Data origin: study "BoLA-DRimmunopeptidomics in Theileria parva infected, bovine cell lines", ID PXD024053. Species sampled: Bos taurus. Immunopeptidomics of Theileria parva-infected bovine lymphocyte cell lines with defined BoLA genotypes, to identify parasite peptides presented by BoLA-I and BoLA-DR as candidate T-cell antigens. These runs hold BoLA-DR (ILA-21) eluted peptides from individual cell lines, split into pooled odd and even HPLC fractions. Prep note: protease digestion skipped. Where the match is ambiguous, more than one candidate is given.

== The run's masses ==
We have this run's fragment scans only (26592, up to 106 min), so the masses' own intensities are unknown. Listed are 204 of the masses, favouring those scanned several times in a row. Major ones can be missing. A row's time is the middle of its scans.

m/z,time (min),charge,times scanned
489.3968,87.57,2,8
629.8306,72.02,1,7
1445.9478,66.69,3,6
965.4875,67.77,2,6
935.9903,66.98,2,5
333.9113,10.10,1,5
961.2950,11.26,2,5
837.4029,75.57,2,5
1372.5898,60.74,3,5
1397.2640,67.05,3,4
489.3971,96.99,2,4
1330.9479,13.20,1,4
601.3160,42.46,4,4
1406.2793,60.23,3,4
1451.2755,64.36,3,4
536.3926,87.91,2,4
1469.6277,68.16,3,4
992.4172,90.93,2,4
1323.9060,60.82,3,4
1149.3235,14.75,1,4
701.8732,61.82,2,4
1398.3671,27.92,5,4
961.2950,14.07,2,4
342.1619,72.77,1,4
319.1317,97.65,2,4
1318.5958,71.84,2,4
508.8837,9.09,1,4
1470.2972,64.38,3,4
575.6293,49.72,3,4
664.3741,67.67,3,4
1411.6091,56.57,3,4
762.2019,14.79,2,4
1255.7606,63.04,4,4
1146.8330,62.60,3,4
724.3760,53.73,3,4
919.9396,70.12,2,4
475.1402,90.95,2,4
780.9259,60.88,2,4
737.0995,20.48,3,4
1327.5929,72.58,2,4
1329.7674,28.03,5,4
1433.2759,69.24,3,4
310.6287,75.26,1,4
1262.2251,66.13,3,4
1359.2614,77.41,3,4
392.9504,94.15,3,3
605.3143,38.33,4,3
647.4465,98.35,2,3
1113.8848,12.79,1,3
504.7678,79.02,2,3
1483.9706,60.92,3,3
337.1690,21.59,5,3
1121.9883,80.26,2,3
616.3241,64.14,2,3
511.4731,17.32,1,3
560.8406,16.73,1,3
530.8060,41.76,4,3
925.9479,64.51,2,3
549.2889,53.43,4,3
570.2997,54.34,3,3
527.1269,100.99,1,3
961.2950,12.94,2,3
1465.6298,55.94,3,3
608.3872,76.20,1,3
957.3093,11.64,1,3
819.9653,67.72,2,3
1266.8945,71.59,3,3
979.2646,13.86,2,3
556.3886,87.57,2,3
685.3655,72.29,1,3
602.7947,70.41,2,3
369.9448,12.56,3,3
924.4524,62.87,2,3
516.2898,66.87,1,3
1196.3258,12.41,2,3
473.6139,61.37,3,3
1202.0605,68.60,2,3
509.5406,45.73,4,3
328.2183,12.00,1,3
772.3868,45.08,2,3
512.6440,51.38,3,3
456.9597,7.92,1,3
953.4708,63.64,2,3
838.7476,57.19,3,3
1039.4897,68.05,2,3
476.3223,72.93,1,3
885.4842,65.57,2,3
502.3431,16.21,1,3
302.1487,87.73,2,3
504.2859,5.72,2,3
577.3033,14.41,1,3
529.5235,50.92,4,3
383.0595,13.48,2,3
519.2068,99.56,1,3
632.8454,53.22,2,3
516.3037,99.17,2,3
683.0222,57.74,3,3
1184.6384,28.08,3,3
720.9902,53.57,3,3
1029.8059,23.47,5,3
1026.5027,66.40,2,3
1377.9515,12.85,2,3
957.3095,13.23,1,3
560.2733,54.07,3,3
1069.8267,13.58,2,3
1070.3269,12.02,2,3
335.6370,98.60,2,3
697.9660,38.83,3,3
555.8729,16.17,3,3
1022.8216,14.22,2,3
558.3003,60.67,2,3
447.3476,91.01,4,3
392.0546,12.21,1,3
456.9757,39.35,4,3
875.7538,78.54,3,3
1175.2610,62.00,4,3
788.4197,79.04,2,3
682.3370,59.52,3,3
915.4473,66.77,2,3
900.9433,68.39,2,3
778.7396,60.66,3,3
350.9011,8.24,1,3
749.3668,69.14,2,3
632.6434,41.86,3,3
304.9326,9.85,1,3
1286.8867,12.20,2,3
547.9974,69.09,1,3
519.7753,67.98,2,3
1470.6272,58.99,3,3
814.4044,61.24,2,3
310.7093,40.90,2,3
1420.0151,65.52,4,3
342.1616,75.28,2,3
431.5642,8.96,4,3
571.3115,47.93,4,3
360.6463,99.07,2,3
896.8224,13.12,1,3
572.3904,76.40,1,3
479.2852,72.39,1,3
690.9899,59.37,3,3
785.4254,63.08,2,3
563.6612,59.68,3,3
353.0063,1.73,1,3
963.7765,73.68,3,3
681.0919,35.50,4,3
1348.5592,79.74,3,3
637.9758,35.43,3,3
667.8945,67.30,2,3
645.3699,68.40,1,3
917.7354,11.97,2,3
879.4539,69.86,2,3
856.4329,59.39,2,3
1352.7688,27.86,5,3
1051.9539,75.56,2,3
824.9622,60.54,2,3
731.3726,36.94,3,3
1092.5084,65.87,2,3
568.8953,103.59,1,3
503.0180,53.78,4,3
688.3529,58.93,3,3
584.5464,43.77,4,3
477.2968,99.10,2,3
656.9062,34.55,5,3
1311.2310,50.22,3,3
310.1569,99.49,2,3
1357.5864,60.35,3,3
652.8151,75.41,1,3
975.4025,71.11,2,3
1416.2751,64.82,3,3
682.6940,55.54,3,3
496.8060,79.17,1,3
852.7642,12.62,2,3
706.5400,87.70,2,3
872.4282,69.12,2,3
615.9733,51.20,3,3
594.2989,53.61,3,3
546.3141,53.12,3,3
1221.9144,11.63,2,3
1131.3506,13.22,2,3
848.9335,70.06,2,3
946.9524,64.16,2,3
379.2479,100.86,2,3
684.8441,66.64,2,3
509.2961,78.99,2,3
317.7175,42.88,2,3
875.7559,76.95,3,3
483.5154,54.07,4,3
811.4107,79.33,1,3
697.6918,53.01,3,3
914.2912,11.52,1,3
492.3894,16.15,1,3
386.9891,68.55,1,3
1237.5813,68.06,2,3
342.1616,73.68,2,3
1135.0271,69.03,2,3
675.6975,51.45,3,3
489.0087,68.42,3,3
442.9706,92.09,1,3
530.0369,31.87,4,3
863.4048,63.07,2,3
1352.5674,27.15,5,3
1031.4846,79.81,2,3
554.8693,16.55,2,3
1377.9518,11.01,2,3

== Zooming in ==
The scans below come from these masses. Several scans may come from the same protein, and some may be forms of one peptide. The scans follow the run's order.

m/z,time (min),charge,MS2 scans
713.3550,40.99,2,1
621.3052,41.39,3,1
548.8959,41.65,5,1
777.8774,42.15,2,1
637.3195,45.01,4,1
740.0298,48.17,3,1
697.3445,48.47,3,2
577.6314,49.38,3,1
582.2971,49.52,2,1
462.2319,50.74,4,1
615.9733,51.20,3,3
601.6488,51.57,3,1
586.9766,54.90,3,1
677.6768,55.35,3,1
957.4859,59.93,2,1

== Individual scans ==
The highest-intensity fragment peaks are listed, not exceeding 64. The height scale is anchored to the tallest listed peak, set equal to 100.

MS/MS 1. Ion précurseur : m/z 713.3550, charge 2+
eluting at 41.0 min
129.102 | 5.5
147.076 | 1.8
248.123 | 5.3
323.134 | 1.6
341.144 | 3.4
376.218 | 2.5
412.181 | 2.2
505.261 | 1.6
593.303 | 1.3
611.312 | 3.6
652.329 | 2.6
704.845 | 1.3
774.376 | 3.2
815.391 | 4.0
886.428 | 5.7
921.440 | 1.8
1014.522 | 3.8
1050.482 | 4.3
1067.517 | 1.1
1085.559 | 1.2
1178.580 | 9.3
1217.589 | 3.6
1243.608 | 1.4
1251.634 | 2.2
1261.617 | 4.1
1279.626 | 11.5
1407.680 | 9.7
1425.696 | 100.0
Ions assigned: 147.076 [y1] | 248.123 [y2] | 323.134 [b3-H2O] | 341.144 [b3] | 376.218 [y3] | 412.181 [b4] | 505.261 [y4] | 593.303 [b6-H2O] | 611.312 [b6] | 652.329 [y5] | 774.376 [b7] | 815.391 [y6] | 886.428 [y7] | 921.440 [b8] | 1014.522 [y8] | 1050.482 [b9] | 1085.559 [y9] | 1178.580 [b10] | 1251.634 [a11] | 1261.617 [b11-H2O] | 1279.626 [b11] | 1425.696 [precursor]
Interpretation: [-17.0265]-QTQAKAYFEKTQ [99%]
Protein: Apolipoprotein A-II (APOA2, P81644)

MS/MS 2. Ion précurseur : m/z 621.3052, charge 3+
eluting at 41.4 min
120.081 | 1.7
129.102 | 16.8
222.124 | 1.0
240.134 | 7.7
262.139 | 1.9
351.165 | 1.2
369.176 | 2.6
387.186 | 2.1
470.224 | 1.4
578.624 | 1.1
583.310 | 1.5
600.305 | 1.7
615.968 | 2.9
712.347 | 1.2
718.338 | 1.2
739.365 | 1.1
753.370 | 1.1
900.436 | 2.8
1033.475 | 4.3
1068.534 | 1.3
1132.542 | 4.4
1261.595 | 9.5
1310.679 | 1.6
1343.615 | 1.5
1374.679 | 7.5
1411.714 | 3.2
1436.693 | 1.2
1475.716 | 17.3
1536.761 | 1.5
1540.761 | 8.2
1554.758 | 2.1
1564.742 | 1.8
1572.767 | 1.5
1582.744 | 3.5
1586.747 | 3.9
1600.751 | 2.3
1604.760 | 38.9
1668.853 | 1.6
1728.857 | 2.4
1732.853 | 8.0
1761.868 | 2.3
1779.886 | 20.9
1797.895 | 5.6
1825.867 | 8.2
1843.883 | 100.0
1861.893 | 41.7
Ions assigned: 120.081 [immonium F] | 240.134 [b2-H2O] | 262.139 [y2] | 369.176 [b3-H2O] | 387.186 [b3] | 470.224 [b4-H2O] | 583.310 [b5-H2O] | 712.347 [b6-H2O] | 739.365 [y6] | 1033.475 [y8] | 1132.542 [y9] | 1261.595 [y10] | 1310.679 [y11-CH4SO] | 1374.679 [y11] | 1411.714 [y12-CH4SO] | 1475.716 [y12] | 1536.761 [b13-CH4SO] | 1540.761 [y13-CH4SO] | 1572.767 [a13] | 1582.744 [b13-H2O] | 1586.747 [y13-H2O] | 1600.751 [b13] | 1604.760 [y13] | 1668.853 [y14-CH4SO] | 1728.857 [b14] | 1732.853 [y14] | 1861.893 [precursor]
Interpretation: EKETIEVFM[+15.9949]RSSFKD [99%]
Protein: Kynurenine aminotransferase 3 (A0AAF6YGX9)

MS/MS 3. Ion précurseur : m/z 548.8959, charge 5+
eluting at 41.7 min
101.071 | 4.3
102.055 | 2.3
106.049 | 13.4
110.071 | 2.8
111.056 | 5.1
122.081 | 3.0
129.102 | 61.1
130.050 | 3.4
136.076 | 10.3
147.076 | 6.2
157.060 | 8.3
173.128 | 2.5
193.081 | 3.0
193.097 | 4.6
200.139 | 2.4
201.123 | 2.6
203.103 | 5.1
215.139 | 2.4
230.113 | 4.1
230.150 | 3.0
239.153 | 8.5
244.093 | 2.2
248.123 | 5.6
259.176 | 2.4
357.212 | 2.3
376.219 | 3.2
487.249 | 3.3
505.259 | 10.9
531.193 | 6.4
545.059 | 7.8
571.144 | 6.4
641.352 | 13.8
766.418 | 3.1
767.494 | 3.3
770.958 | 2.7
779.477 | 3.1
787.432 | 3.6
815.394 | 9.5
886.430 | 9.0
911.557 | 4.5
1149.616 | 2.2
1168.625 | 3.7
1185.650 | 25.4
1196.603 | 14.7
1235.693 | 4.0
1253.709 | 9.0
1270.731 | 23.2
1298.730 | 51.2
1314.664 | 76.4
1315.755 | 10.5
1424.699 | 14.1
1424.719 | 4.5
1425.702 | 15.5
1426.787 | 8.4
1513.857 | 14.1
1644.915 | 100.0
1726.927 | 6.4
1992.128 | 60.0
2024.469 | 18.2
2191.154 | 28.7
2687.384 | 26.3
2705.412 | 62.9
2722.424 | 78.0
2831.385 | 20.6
Relative to scan 1, the neutral mass is about 1314.75 Da heavier. The peaks in common include that scan's y1, y2, y3, y4, y6 and y7. Moved by the same mass: scan 1's b4 to 1726.927 (b16 here).
Ions assigned: 101.071 [immonium Q] | 102.055 [immonium E] | 130.050 [y1-NH3] | 136.076 [immonium Y] | 147.076 [y1] | 230.113 [y2-H2O] | 248.123 [y2] | 357.212 [b3] | 376.219 [y3] | 487.249 [y4-H2O] | 505.259 [y4] | 641.352 [b12-NH3 2+] | 815.394 [y6] | 886.430 [y7] | 1168.625 [b11-NH3] | 1185.650 [b11] | 1196.603 [y10-NH3] | 1270.731 [a12] | 1298.730 [b12] | 1314.664 [y11] | 1424.719 [y12-H2O] | 1425.702 [y12-NH3] | 1426.787 [b13] | 1726.927 [b16]
Interpretation: KDLVEKAKGSELQTQAKAYFEKTQ [90%]
Protein: Apolipoprotein A-II (APOA2, P81644)

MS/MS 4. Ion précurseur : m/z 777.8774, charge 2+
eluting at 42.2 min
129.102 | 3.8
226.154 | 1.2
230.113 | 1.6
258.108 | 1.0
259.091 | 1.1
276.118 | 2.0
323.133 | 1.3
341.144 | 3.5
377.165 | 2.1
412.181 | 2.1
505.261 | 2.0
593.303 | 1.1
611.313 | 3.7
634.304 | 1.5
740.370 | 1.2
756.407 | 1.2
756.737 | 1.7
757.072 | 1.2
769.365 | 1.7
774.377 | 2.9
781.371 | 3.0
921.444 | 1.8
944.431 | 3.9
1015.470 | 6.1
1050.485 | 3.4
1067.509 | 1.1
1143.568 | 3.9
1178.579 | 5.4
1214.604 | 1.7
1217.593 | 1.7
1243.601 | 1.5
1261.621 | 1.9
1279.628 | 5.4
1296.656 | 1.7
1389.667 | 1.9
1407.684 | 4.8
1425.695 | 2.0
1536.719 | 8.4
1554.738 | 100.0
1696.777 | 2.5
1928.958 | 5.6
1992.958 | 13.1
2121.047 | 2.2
Compared with scan 1, this peptide measures about 129.04 Da heavier. Shared peaks include that scan's b3, b4, b6, b7, b8, b9, b10 and b11. Shifted by that mass: that scan's y1 to 276.118 (y2 here), y2 to 377.165 (y3 here), y3 to 505.261 (y4 here), y4 to 634.304 (y5 here), y5 to 781.371 (y6 here).
Ions assigned: 258.108 [y2-H2O] | 259.091 [y2-NH3] | 276.118 [y2] | 323.133 [b3-H2O] | 341.144 [b3] | 377.165 [y3] | 412.181 [b4] | 505.261 [y4] | 593.303 [b6-H2O] | 611.313 [b6] | 634.304 [y5] | 769.365 [precursor-NH3 2+] | 774.377 [b7] | 781.371 [y6] | 921.444 [b8] | 944.431 [y7] | 1015.470 [y8] | 1050.485 [b9] | 1143.568 [y9] | 1178.579 [b10] | 1214.604 [y10] | 1261.621 [b11-H2O] | 1279.628 [b11] | 1389.667 [b12-H2O] | 1407.684 [b12] | 1425.695 [y12-H2O] | 1554.738 [precursor]
Interpretation: [-17.0265]-QTQAKAYFEKTQE [99%]
Protein: Apolipoprotein A-II (APOA2, P81644)

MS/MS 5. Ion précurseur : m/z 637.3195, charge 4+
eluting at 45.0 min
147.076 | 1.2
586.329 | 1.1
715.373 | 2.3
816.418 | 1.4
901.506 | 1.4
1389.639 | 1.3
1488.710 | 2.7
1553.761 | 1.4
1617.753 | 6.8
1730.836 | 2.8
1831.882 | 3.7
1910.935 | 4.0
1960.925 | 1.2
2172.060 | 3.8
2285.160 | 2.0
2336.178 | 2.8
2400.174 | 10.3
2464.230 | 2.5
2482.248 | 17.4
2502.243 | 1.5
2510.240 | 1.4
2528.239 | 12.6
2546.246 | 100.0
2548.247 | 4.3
Ions assigned: 147.076 [y1] | 586.329 [b5] | 715.373 [b6] | 816.418 [b7] | 1389.639 [y11] | 1488.710 [y12] | 1553.761 [y13-CH4SO] | 1617.753 [y13] | 1730.836 [y14] | 1831.882 [y15] | 1910.935 [b16-H2O] | 1960.925 [y16] | 2172.060 [b18] | 2285.160 [b19] | 2336.178 [b20-CH4SO] | 2400.174 [b20] | 2546.246 [precursor]
Interpretation: RATEKETIEVFM[+15.9949]RSSFKDIDQ [90%]
Protein: Kynurenine aminotransferase 3 (A0AAF6YGX9)

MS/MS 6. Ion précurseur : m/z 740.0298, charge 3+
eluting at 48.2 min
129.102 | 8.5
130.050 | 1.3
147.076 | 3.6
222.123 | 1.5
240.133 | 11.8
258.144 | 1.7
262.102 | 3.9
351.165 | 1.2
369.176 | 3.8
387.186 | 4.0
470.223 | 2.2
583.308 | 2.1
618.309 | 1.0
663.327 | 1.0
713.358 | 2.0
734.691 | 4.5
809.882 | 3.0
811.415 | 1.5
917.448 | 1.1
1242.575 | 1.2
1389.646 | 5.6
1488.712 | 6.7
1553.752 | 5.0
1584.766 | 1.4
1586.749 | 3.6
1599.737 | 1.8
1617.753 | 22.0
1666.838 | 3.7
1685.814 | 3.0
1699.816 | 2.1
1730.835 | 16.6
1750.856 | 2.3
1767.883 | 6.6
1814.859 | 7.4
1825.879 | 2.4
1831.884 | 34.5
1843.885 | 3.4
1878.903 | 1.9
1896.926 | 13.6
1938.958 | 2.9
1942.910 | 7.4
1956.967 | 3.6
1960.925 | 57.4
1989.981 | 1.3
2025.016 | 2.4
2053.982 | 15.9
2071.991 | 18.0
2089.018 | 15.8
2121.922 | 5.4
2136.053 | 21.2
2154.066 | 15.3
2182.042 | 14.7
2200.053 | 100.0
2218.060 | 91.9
Relative to scan 5, this peptide measures about 328.18 Da lighter. Recurring here: that scan's y1, y11, y12, y13, y14, y15 and y16. Shifted by that mass: that scan's b5 to 258.144 (b2 here), b6 to 387.186 (b3 here), b18 to 1843.885 (b15 here), b19 to 1956.967 (b16 here), b20 to 2071.991 (b17 here).
Ions assigned: 130.050 [y1-NH3] | 147.076 [y1] | 240.133 [b2-H2O] | 258.144 [b2] | 262.102 [y2] | 369.176 [b3-H2O] | 387.186 [b3] | 470.223 [y8 2+] | 583.308 [b5-H2O] | 618.309 [y5] | 811.415 [b7-H2O] | 1242.575 [y10] | 1389.646 [y11] | 1488.712 [y12] | 1553.752 [y13-CH4SO] | 1599.737 [y13-H2O] | 1617.753 [y13] | 1666.838 [y14-CH4SO] | 1730.835 [y14] | 1767.883 [y15-CH4SO] | 1814.859 [y15-NH3] | 1825.879 [b15-H2O] | 1831.884 [y15] | 1843.885 [b15] | 1896.926 [y16-CH4SO] | 1938.958 [b16-H2O] | 1942.910 [y16-H2O] | 1956.967 [b16] | 1960.925 [y16] | 2025.016 [y17-CH4SO] | 2053.982 [b17-H2O] | 2071.991 [b17] | 2089.018 [y17] | 2218.060 [precursor]
Interpretation: EKETIEVFM[+15.9949]RSSFKDIDQ [99%]
Protein: Kynurenine aminotransferase 3 (A0AAF6YGX9)

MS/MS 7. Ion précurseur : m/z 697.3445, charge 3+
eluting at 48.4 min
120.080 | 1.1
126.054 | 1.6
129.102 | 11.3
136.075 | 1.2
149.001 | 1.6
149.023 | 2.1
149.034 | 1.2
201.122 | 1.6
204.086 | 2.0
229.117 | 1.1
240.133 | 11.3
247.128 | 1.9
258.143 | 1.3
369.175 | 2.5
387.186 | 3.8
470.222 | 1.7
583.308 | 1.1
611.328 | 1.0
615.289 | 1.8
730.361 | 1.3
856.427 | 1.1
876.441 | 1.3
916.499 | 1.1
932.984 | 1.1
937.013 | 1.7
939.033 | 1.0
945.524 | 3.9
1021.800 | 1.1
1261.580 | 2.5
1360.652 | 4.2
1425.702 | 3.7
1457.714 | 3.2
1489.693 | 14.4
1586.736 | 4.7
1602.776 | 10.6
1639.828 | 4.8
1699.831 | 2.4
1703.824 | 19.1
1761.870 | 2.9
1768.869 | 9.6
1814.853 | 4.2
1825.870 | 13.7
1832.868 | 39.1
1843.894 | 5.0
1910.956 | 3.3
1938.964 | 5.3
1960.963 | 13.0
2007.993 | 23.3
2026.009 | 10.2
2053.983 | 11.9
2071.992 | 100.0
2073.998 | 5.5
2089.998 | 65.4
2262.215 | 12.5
Relative to scan 6, the neutral mass is about 128.06 Da lighter. Recurring here: scan 6's b2, b3 and b15. Moved by the same mass: that scan's y11 to 1261.580 (y10 here), y12 to 1360.652 (y11 here), y13 to 1489.693 (y12 here), y14 to 1602.776 (y13 here), y15 to 1703.824 (y14 here).
Ions assigned: 120.080 [immonium F] | 229.117 [y2-H2O] | 240.133 [b2-H2O] | 247.128 [y2] | 258.143 [b2] | 369.175 [b3-H2O] | 387.186 [b3] | 470.222 [b4-H2O] | 583.308 [b5-H2O] | 730.361 [b6] | 1261.580 [y10] | 1360.652 [y11] | 1425.702 [y12-CH4SO] | 1489.693 [y12] | 1602.776 [y13] | 1639.828 [y14-CH4SO] | 1703.824 [y14] | 1768.869 [y15-CH4SO] | 1814.853 [y15-H2O] | 1825.870 [b15-H2O] | 1832.868 [y15] | 1843.894 [b15] | 1938.964 [b16-H2O] | 1960.963 [y16] | 2089.998 [precursor]
Interpretation: EKETIEVFM[+15.9949]RSSFKDID [99%]
Protein: Kynurenine aminotransferase 3 (A0AAF6YGX9)

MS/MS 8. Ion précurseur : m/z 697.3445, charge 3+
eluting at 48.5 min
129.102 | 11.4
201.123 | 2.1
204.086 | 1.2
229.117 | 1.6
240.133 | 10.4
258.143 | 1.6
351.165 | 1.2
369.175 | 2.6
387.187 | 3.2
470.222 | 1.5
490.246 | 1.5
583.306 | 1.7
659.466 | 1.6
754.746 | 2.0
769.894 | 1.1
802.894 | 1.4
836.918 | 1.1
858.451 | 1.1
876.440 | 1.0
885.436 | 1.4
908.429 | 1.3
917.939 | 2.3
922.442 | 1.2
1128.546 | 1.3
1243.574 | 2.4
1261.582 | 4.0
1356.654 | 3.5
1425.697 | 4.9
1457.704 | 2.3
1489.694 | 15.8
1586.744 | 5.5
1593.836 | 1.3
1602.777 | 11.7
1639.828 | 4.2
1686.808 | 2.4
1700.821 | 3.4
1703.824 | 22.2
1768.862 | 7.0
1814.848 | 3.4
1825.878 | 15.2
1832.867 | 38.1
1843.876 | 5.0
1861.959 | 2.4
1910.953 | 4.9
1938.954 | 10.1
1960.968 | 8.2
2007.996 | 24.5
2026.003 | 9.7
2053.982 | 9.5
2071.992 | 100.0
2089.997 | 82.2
The same precursor as scan 7 and at about the same time. Shared peaks include that scan's b3, b15, y10, y12, y13, y14, y15 and y16.
Ions assigned: 229.117 [y2-H2O] | 240.133 [b2-H2O] | 258.143 [b2] | 369.175 [b3-H2O] | 387.187 [b3] | 470.222 [b4-H2O] | 490.246 [y4] | 583.306 [b5-H2O] | 908.429 [y15-NH3 2+] | 922.442 [b15 2+] | 1243.574 [y10-H2O] | 1261.582 [y10] | 1425.697 [y12-CH4SO] | 1489.694 [y12] | 1602.777 [y13] | 1639.828 [y14-CH4SO] | 1686.808 [y14-NH3] | 1703.824 [y14] | 1768.862 [y15-CH4SO] | 1814.848 [y15-H2O] | 1825.878 [b15-H2O] | 1832.867 [y15] | 1843.876 [b15] | 1938.954 [b16-H2O] | 1960.968 [y16] | 2089.997 [precursor]
Interpretation: EKETIEVFM[+15.9949]RSSFKDID [99%]
Protein: Kynurenine aminotransferase 3 (A0AAF6YGX9)

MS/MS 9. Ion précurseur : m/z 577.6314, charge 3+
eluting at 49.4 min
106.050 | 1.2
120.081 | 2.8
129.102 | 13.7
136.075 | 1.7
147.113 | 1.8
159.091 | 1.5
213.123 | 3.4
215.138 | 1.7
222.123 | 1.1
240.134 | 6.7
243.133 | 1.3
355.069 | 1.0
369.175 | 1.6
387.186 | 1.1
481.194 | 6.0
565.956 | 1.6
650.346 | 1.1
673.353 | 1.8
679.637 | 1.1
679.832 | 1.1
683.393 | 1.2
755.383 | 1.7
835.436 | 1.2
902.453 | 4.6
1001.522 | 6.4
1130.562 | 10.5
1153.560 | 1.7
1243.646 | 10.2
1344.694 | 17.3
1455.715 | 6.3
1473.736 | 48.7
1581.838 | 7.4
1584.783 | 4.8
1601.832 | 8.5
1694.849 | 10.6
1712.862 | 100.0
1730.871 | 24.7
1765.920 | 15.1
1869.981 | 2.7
Relative to scan 2, this peptide measures about 131.02 Da lighter. Recurring here: scan 2's b3. Shifted by that mass: scan 2's y8 to 902.453 (y7 here), y9 to 1001.522 (y8 here), y10 to 1130.562 (y9 here), y11 to 1243.646 (y10 here), y12 to 1344.694 (y11 here).
Ions assigned: 120.081 [immonium F] | 129.102 [y1-H2O] | 147.113 [y1] | 240.134 [b2-H2O] | 369.175 [b3-H2O] | 387.186 [b3] | 755.383 [y6] | 902.453 [y7] | 1001.522 [y8] | 1130.562 [y9] | 1243.646 [y10] | 1344.694 [y11] | 1455.715 [y12-H2O] | 1473.736 [y12] | 1601.832 [y13] | 1730.871 [precursor]
Interpretation: EKETIEVFMRSSFK [99%]
Protein: Kynurenine aminotransferase 3 (A0AAF6YGX9)

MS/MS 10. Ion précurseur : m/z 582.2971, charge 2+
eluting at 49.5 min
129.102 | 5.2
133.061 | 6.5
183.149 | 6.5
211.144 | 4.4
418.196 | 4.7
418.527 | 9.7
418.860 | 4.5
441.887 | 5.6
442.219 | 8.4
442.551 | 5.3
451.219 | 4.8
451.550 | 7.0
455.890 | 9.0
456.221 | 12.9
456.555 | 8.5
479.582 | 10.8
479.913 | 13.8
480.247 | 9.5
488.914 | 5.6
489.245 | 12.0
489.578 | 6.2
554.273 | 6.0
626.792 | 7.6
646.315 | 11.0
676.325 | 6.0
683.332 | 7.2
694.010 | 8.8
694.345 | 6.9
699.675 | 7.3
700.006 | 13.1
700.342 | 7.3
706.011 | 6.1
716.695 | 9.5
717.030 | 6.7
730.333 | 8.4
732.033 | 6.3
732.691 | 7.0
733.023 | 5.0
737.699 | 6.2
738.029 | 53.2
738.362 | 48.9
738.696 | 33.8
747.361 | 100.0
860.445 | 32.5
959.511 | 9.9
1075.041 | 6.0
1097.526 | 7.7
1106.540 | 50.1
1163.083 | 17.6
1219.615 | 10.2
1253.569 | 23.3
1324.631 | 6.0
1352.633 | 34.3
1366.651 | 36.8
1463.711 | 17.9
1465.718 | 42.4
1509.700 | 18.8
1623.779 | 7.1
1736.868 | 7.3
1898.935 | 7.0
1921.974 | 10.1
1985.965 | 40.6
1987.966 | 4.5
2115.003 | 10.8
Ions assigned: none
Interpretation: no confident match
Several fragments fit a peptide of similar m/z: LPQSYLIHEHM[+15.9949]VITDRIEN, charge 4, m/z 581.80; its peaks: 133.061 [y1] | 211.144 [b2] | 646.315 [y5] | 747.361 [y6] | 860.445 [y7] | 959.511 [y8] | 1898.935 [y15] | 1985.965 [y16]

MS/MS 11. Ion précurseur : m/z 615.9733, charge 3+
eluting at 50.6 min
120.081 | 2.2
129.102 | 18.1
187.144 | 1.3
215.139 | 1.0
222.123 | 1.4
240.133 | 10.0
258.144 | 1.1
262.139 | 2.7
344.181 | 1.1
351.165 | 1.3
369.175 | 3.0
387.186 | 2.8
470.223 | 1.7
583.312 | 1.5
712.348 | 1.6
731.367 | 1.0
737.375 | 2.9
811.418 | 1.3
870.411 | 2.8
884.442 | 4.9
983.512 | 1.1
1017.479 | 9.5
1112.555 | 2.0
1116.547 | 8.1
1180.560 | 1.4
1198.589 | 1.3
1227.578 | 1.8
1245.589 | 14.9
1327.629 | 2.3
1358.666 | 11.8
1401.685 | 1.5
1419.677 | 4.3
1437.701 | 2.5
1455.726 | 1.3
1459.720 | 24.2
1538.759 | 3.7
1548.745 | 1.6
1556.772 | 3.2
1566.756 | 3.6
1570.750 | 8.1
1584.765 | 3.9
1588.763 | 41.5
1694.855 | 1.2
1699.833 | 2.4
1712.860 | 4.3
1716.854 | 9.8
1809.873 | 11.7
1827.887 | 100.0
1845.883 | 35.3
Compared with scan 2, this peptide measures about 16.00 Da lighter. Recurring here: scan 2's b3 and y2. Shifted by that mass: scan 2's b13 to 1584.765, b14 to 1712.860, y8 to 1017.479, y9 to 1116.547, y10 to 1245.589.
Ions assigned: 120.081 [immonium F] | 187.144 [TI-CO internal] | 215.139 [TI internal] | 240.133 [b2-H2O] | 258.144 [b2] | 262.139 [y2] | 344.181 [ETI internal] | 369.175 [b3-H2O] | 387.186 [b3] | 470.223 [b4-H2O] | 583.312 [b5-H2O] | 712.348 [b6-H2O] | 811.418 [b7-H2O] | 870.411 [y7] | 1017.479 [y8] | 1116.547 [y9] | 1227.578 [y10-H2O] | 1245.589 [y10] | 1358.666 [y11] | 1419.677 [b12-H2O] | 1437.701 [b12] | 1459.720 [y12] | 1556.772 [a13] | 1566.756 [b13-H2O] | 1570.750 [y13-H2O] | 1584.765 [b13] | 1588.763 [y13] | 1694.855 [b14-H2O] | 1699.833 [y14-NH3] | 1712.860 [b14] | 1716.854 [y14]
Interpretation: EKETIEVFMRSSFKD [99%]
Protein: Kynurenine aminotransferase 3 (A0AAF6YGX9)

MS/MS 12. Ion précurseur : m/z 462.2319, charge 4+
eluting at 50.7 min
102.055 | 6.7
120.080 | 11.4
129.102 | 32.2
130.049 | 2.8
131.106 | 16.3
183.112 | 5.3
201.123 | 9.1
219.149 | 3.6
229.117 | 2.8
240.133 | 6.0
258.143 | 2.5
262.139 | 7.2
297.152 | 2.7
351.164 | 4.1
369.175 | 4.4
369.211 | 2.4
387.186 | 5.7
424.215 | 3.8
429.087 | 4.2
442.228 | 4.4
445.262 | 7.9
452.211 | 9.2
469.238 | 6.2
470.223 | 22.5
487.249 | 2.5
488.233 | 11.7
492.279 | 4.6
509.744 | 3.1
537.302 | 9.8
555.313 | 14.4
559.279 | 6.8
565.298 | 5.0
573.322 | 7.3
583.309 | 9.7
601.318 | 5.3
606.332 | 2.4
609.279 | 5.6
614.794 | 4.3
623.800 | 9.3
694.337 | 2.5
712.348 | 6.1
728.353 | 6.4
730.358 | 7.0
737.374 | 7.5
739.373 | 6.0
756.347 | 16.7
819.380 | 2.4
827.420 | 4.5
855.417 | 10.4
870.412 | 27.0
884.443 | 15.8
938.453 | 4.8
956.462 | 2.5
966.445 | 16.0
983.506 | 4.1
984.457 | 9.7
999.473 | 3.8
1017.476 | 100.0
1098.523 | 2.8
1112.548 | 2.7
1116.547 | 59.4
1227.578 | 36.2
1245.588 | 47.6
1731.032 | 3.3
The same neutral mass as scan 11, at another charge and at about the same time. Recurring here: scan 11's b2, b3, y2, y7, y8, y9 and y10.
Ions assigned: 102.055 [a1] | 120.080 [immonium F] | 201.123 [EV-CO internal] | 229.117 [EV internal] | 240.133 [b2-H2O] | 258.143 [b2] | 262.139 [y2] | 369.175 [b3-H2O] | 387.186 [b3] | 470.223 [b4-H2O] | 487.249 [y12 3+] | 488.233 [b4] | 573.322 [a5] | 583.309 [b5-H2O] | 601.318 [b5] | 712.348 [b6-H2O] | 730.358 [b6] | 739.373 [y6] | 870.412 [y7] | 999.473 [y8-H2O] | 1017.476 [y8] | 1116.547 [y9] | 1227.578 [y10-H2O] | 1245.588 [y10]
Interpretation: EKETIEVFMRSSFKD [99%]
Protein: Kynurenine aminotransferase 3 (A0AAF6YGX9)

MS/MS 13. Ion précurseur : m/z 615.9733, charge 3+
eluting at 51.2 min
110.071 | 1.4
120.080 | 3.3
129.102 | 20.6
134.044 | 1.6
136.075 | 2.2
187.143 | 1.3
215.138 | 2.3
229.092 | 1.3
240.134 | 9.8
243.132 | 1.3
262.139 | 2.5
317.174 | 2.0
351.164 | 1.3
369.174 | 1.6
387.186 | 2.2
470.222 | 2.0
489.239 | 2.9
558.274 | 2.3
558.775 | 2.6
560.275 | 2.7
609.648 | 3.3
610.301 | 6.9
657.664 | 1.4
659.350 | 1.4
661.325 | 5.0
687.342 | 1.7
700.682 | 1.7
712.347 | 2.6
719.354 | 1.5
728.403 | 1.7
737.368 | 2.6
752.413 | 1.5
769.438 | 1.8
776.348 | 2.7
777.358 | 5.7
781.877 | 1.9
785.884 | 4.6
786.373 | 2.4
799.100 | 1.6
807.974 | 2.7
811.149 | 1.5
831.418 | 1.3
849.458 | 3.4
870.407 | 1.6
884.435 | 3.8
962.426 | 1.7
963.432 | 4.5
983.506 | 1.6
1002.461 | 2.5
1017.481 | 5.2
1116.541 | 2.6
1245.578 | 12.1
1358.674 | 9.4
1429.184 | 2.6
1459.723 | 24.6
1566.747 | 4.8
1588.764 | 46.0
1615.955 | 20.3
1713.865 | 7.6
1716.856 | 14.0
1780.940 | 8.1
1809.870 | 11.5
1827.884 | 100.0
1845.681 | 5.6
The same precursor as scan 11. Recurring here: scan 11's y7, y8, y9, y10, y11, y12, y13 and y14.
Ions assigned: 120.080 [immonium F] | 134.044 [y1] | 240.134 [b2-H2O] | 262.139 [y2] | 369.174 [b3-H2O] | 387.186 [b3] | 470.222 [b4-H2O] | 558.775 [y9 2+] | 610.301 [precursor-NH3 3+] | 712.347 [b6-H2O] | 719.354 [b12 2+] | 785.884 [y13-H2O 2+] | 786.373 [y13-NH3 2+] | 870.407 [y7] | 1017.481 [y8] | 1116.541 [y9] | 1245.578 [y10] | 1358.674 [y11] | 1459.723 [y12] | 1566.747 [b13-H2O] | 1588.764 [y13] | 1716.856 [y14]
Interpretation: EKETIEVFMRSSFKD [99%]
Protein: Kynurenine aminotransferase 3 (A0AAF6YGX9)
Likely also present: ELHKFLIWDTAGQER, charge 3, m/z 614.99; its peaks: 243.132 [b2] | 489.239 [y4] | 560.275 [y5] | 661.325 [y6] | 776.348 [y7] | 962.426 [y8]

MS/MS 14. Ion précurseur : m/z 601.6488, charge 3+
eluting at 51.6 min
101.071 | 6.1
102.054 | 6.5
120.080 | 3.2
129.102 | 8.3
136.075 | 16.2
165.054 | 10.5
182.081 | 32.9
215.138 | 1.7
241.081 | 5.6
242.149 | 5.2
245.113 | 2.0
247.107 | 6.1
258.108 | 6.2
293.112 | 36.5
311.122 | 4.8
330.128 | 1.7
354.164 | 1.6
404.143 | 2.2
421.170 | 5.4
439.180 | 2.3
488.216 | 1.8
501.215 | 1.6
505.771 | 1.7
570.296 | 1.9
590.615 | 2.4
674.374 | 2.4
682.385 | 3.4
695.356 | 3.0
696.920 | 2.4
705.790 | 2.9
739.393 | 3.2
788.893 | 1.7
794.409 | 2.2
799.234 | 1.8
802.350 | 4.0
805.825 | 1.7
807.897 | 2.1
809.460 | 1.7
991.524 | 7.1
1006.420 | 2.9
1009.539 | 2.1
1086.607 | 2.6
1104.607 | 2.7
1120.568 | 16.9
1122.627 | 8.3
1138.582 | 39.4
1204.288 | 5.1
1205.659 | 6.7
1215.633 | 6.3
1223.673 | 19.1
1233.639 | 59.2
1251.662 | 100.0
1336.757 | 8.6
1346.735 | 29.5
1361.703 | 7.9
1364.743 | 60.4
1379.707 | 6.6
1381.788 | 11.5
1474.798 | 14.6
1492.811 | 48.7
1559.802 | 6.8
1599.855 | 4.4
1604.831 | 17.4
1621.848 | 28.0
Ions assigned: 101.071 [immonium Q] | 102.054 [a1] | 136.075 [immonium Y] | 182.081 [y1] | 242.149 [IQ internal] | 258.108 [QE internal] | 293.112 [y2-H2O] | 311.122 [y2] | 330.128 [AEE internal] | 421.170 [y3-H2O] | 439.180 [y3] | 809.460 [b7] | 991.524 [b9-H2O] | 1009.539 [b9] | 1120.568 [b10-H2O] | 1138.582 [b10] | 1223.673 [a11] | 1251.662 [b11] | 1336.757 [a12] | 1346.735 [b12-H2O] | 1364.743 [b12] | 1474.798 [b13-H2O] | 1492.811 [b13] | 1559.802 [y13-NH3] | 1604.831 [b14-NH3] | 1621.848 [b14]
Interpretation: EPRKGIQAEEILQEY [99%]
Protein: Kynurenine aminotransferase 3 (A0AAF6YGX9)

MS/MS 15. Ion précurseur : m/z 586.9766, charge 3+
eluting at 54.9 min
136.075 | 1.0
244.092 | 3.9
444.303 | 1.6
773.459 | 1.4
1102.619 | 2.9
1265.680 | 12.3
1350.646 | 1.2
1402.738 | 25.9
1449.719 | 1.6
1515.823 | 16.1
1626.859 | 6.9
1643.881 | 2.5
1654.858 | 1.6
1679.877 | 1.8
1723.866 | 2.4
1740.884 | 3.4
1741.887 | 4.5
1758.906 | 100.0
Ions assigned: 136.075 [immonium Y] | 244.092 [b2] | 444.303 [y3] | 773.459 [y6] | 1102.619 [y9] | 1265.680 [y10] | 1402.738 [y11] | 1515.823 [y12] | 1626.859 [y13-NH3] | 1643.881 [y13] | 1758.906 [precursor]
Interpretation: DQLHYVTELTDRIR [99%]
Protein: Kynurenine aminotransferase 3 (A0AAF6YGX9)

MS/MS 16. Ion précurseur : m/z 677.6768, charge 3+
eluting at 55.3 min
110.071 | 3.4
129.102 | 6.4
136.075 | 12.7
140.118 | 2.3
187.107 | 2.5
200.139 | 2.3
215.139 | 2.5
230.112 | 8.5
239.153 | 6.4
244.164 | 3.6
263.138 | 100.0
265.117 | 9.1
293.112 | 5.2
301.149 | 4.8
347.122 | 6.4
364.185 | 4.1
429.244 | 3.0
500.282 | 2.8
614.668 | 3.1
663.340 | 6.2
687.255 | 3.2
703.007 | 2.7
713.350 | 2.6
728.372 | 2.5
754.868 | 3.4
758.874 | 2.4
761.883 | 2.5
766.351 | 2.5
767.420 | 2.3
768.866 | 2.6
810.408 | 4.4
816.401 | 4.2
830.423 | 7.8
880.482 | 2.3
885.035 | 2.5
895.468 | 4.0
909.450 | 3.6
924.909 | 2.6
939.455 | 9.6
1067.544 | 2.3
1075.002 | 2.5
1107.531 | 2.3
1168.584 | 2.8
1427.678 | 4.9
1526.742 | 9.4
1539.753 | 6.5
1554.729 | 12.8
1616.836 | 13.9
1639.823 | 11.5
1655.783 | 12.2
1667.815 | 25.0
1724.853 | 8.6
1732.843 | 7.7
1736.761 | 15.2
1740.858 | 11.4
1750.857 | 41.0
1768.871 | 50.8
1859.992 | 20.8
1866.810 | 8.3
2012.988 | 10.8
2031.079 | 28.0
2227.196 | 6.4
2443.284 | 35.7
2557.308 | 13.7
Ions assigned: 136.075 [immonium Y] | 200.139 [AK internal] | 215.139 [LT internal] | 230.112 [b2] | 263.138 [y2] | 301.149 [b3] | 364.185 [y3] | 429.244 [b4] | 500.282 [b5] | 663.340 [b6] | 713.350 [b12 2+] | 768.866 [b13-H2O 2+] | 810.408 [b7] | 939.455 [b8] | 1067.544 [b9] | 1168.584 [b10] | 1526.742 [a13] | 1554.729 [b13] | 1639.823 [a14] | 1667.815 [b14] | 1750.857 [b15-H2O] | 1768.871 [b15]
Interpretation: TQAKAYFEKTQEELTPF [99%]
Protein: Apolipoprotein A-II (APOA2, P81644)

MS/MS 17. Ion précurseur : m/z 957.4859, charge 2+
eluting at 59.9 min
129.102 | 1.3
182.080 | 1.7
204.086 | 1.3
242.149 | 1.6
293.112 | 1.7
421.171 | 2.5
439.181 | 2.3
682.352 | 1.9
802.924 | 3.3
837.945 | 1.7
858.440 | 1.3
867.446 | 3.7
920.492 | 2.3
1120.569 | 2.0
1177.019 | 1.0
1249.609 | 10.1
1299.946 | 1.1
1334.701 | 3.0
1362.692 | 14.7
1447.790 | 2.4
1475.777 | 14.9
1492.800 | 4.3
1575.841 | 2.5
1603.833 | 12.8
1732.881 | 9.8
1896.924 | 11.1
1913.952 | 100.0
Compared with scan 14, this peptide measures about 111.03 Da heavier. The peaks in common include scan 14's y1 and y3. Moved by the same mass: scan 14's b7 to 920.492 (b8 here), b9 to 1120.569 (b10 here), b10 to 1249.609 (b11 here), b11 to 1362.692 (b12 here), b12 to 1475.777 (b13 here).
Ions assigned: 182.080 [y1] | 293.112 [y2-H2O] | 421.171 [y3-H2O] | 439.181 [y3] | 858.440 [b15-NH3 2+] | 920.492 [b8] | 1120.569 [b10] | 1249.609 [b11] | 1334.701 [a12] | 1362.692 [b12] | 1447.790 [a13] | 1475.777 [b13] | 1575.841 [a14] | 1603.833 [b14] | 1732.881 [b15] | 1913.952 [precursor]
Interpretation: [-17.0265]-QEPRKGIQAEEILQEY [90%]
Protein: Kynurenine aminotransferase 3 (A0AAF6YGX9)

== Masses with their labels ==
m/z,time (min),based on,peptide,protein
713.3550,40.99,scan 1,[-17.0265]-QTQAKAYFEKTQ,APOA2
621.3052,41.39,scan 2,EKETIEVFM[+15.9949]RSSFKD,Kynurenine aminotransferase 3 (A0AAF6YGX9)
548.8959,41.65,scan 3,KDLVEKAKGSELQTQAKAYFEKTQ,APOA2
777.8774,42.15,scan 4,[-17.0265]-QTQAKAYFEKTQE,APOA2
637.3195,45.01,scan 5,RATEKETIEVFM[+15.9949]RSSFKDIDQ,Kynurenine aminotransferase 3 (A0AAF6YGX9)
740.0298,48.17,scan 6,EKETIEVFM[+15.9949]RSSFKDIDQ,Kynurenine aminotransferase 3 (A0AAF6YGX9)
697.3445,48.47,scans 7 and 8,EKETIEVFM[+15.9949]RSSFKDID,Kynurenine aminotransferase 3 (A0AAF6YGX9)
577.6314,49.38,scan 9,EKETIEVFMRSSFK,Kynurenine aminotransferase 3 (A0AAF6YGX9)
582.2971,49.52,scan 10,not assigned,-
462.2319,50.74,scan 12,EKETIEVFMRSSFKD,Kynurenine aminotransferase 3 (A0AAF6YGX9)
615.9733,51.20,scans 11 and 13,EKETIEVFMRSSFKD,Kynurenine aminotransferase 3 (A0AAF6YGX9)
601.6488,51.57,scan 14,EPRKGIQAEEILQEY,Kynurenine aminotransferase 3 (A0AAF6YGX9)
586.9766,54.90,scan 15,DQLHYVTELTDRIR,Kynurenine aminotransferase 3 (A0AAF6YGX9)
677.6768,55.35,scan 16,TQAKAYFEKTQEELTPF,APOA2
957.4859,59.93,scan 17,[-17.0265]-QEPRKGIQAEEILQEY,Kynurenine aminotransferase 3 (A0AAF6YGX9)

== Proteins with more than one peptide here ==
- Scans 1, 3, 4 and 16: 4 peptides of Apolipoprotein A-II (APOA2, P81644). These scans cover residues 46-75 of its 100 residues.
- Scans 2, 5, 6, 7, 8, 9, 11, 12, 13, 14, 15 and 17: 8 peptides of Kynurenine aminotransferase 3 (A0AAF6YGX9). These scans cover residues 140-153, 356-376 and 447-462 of its 1040 residues.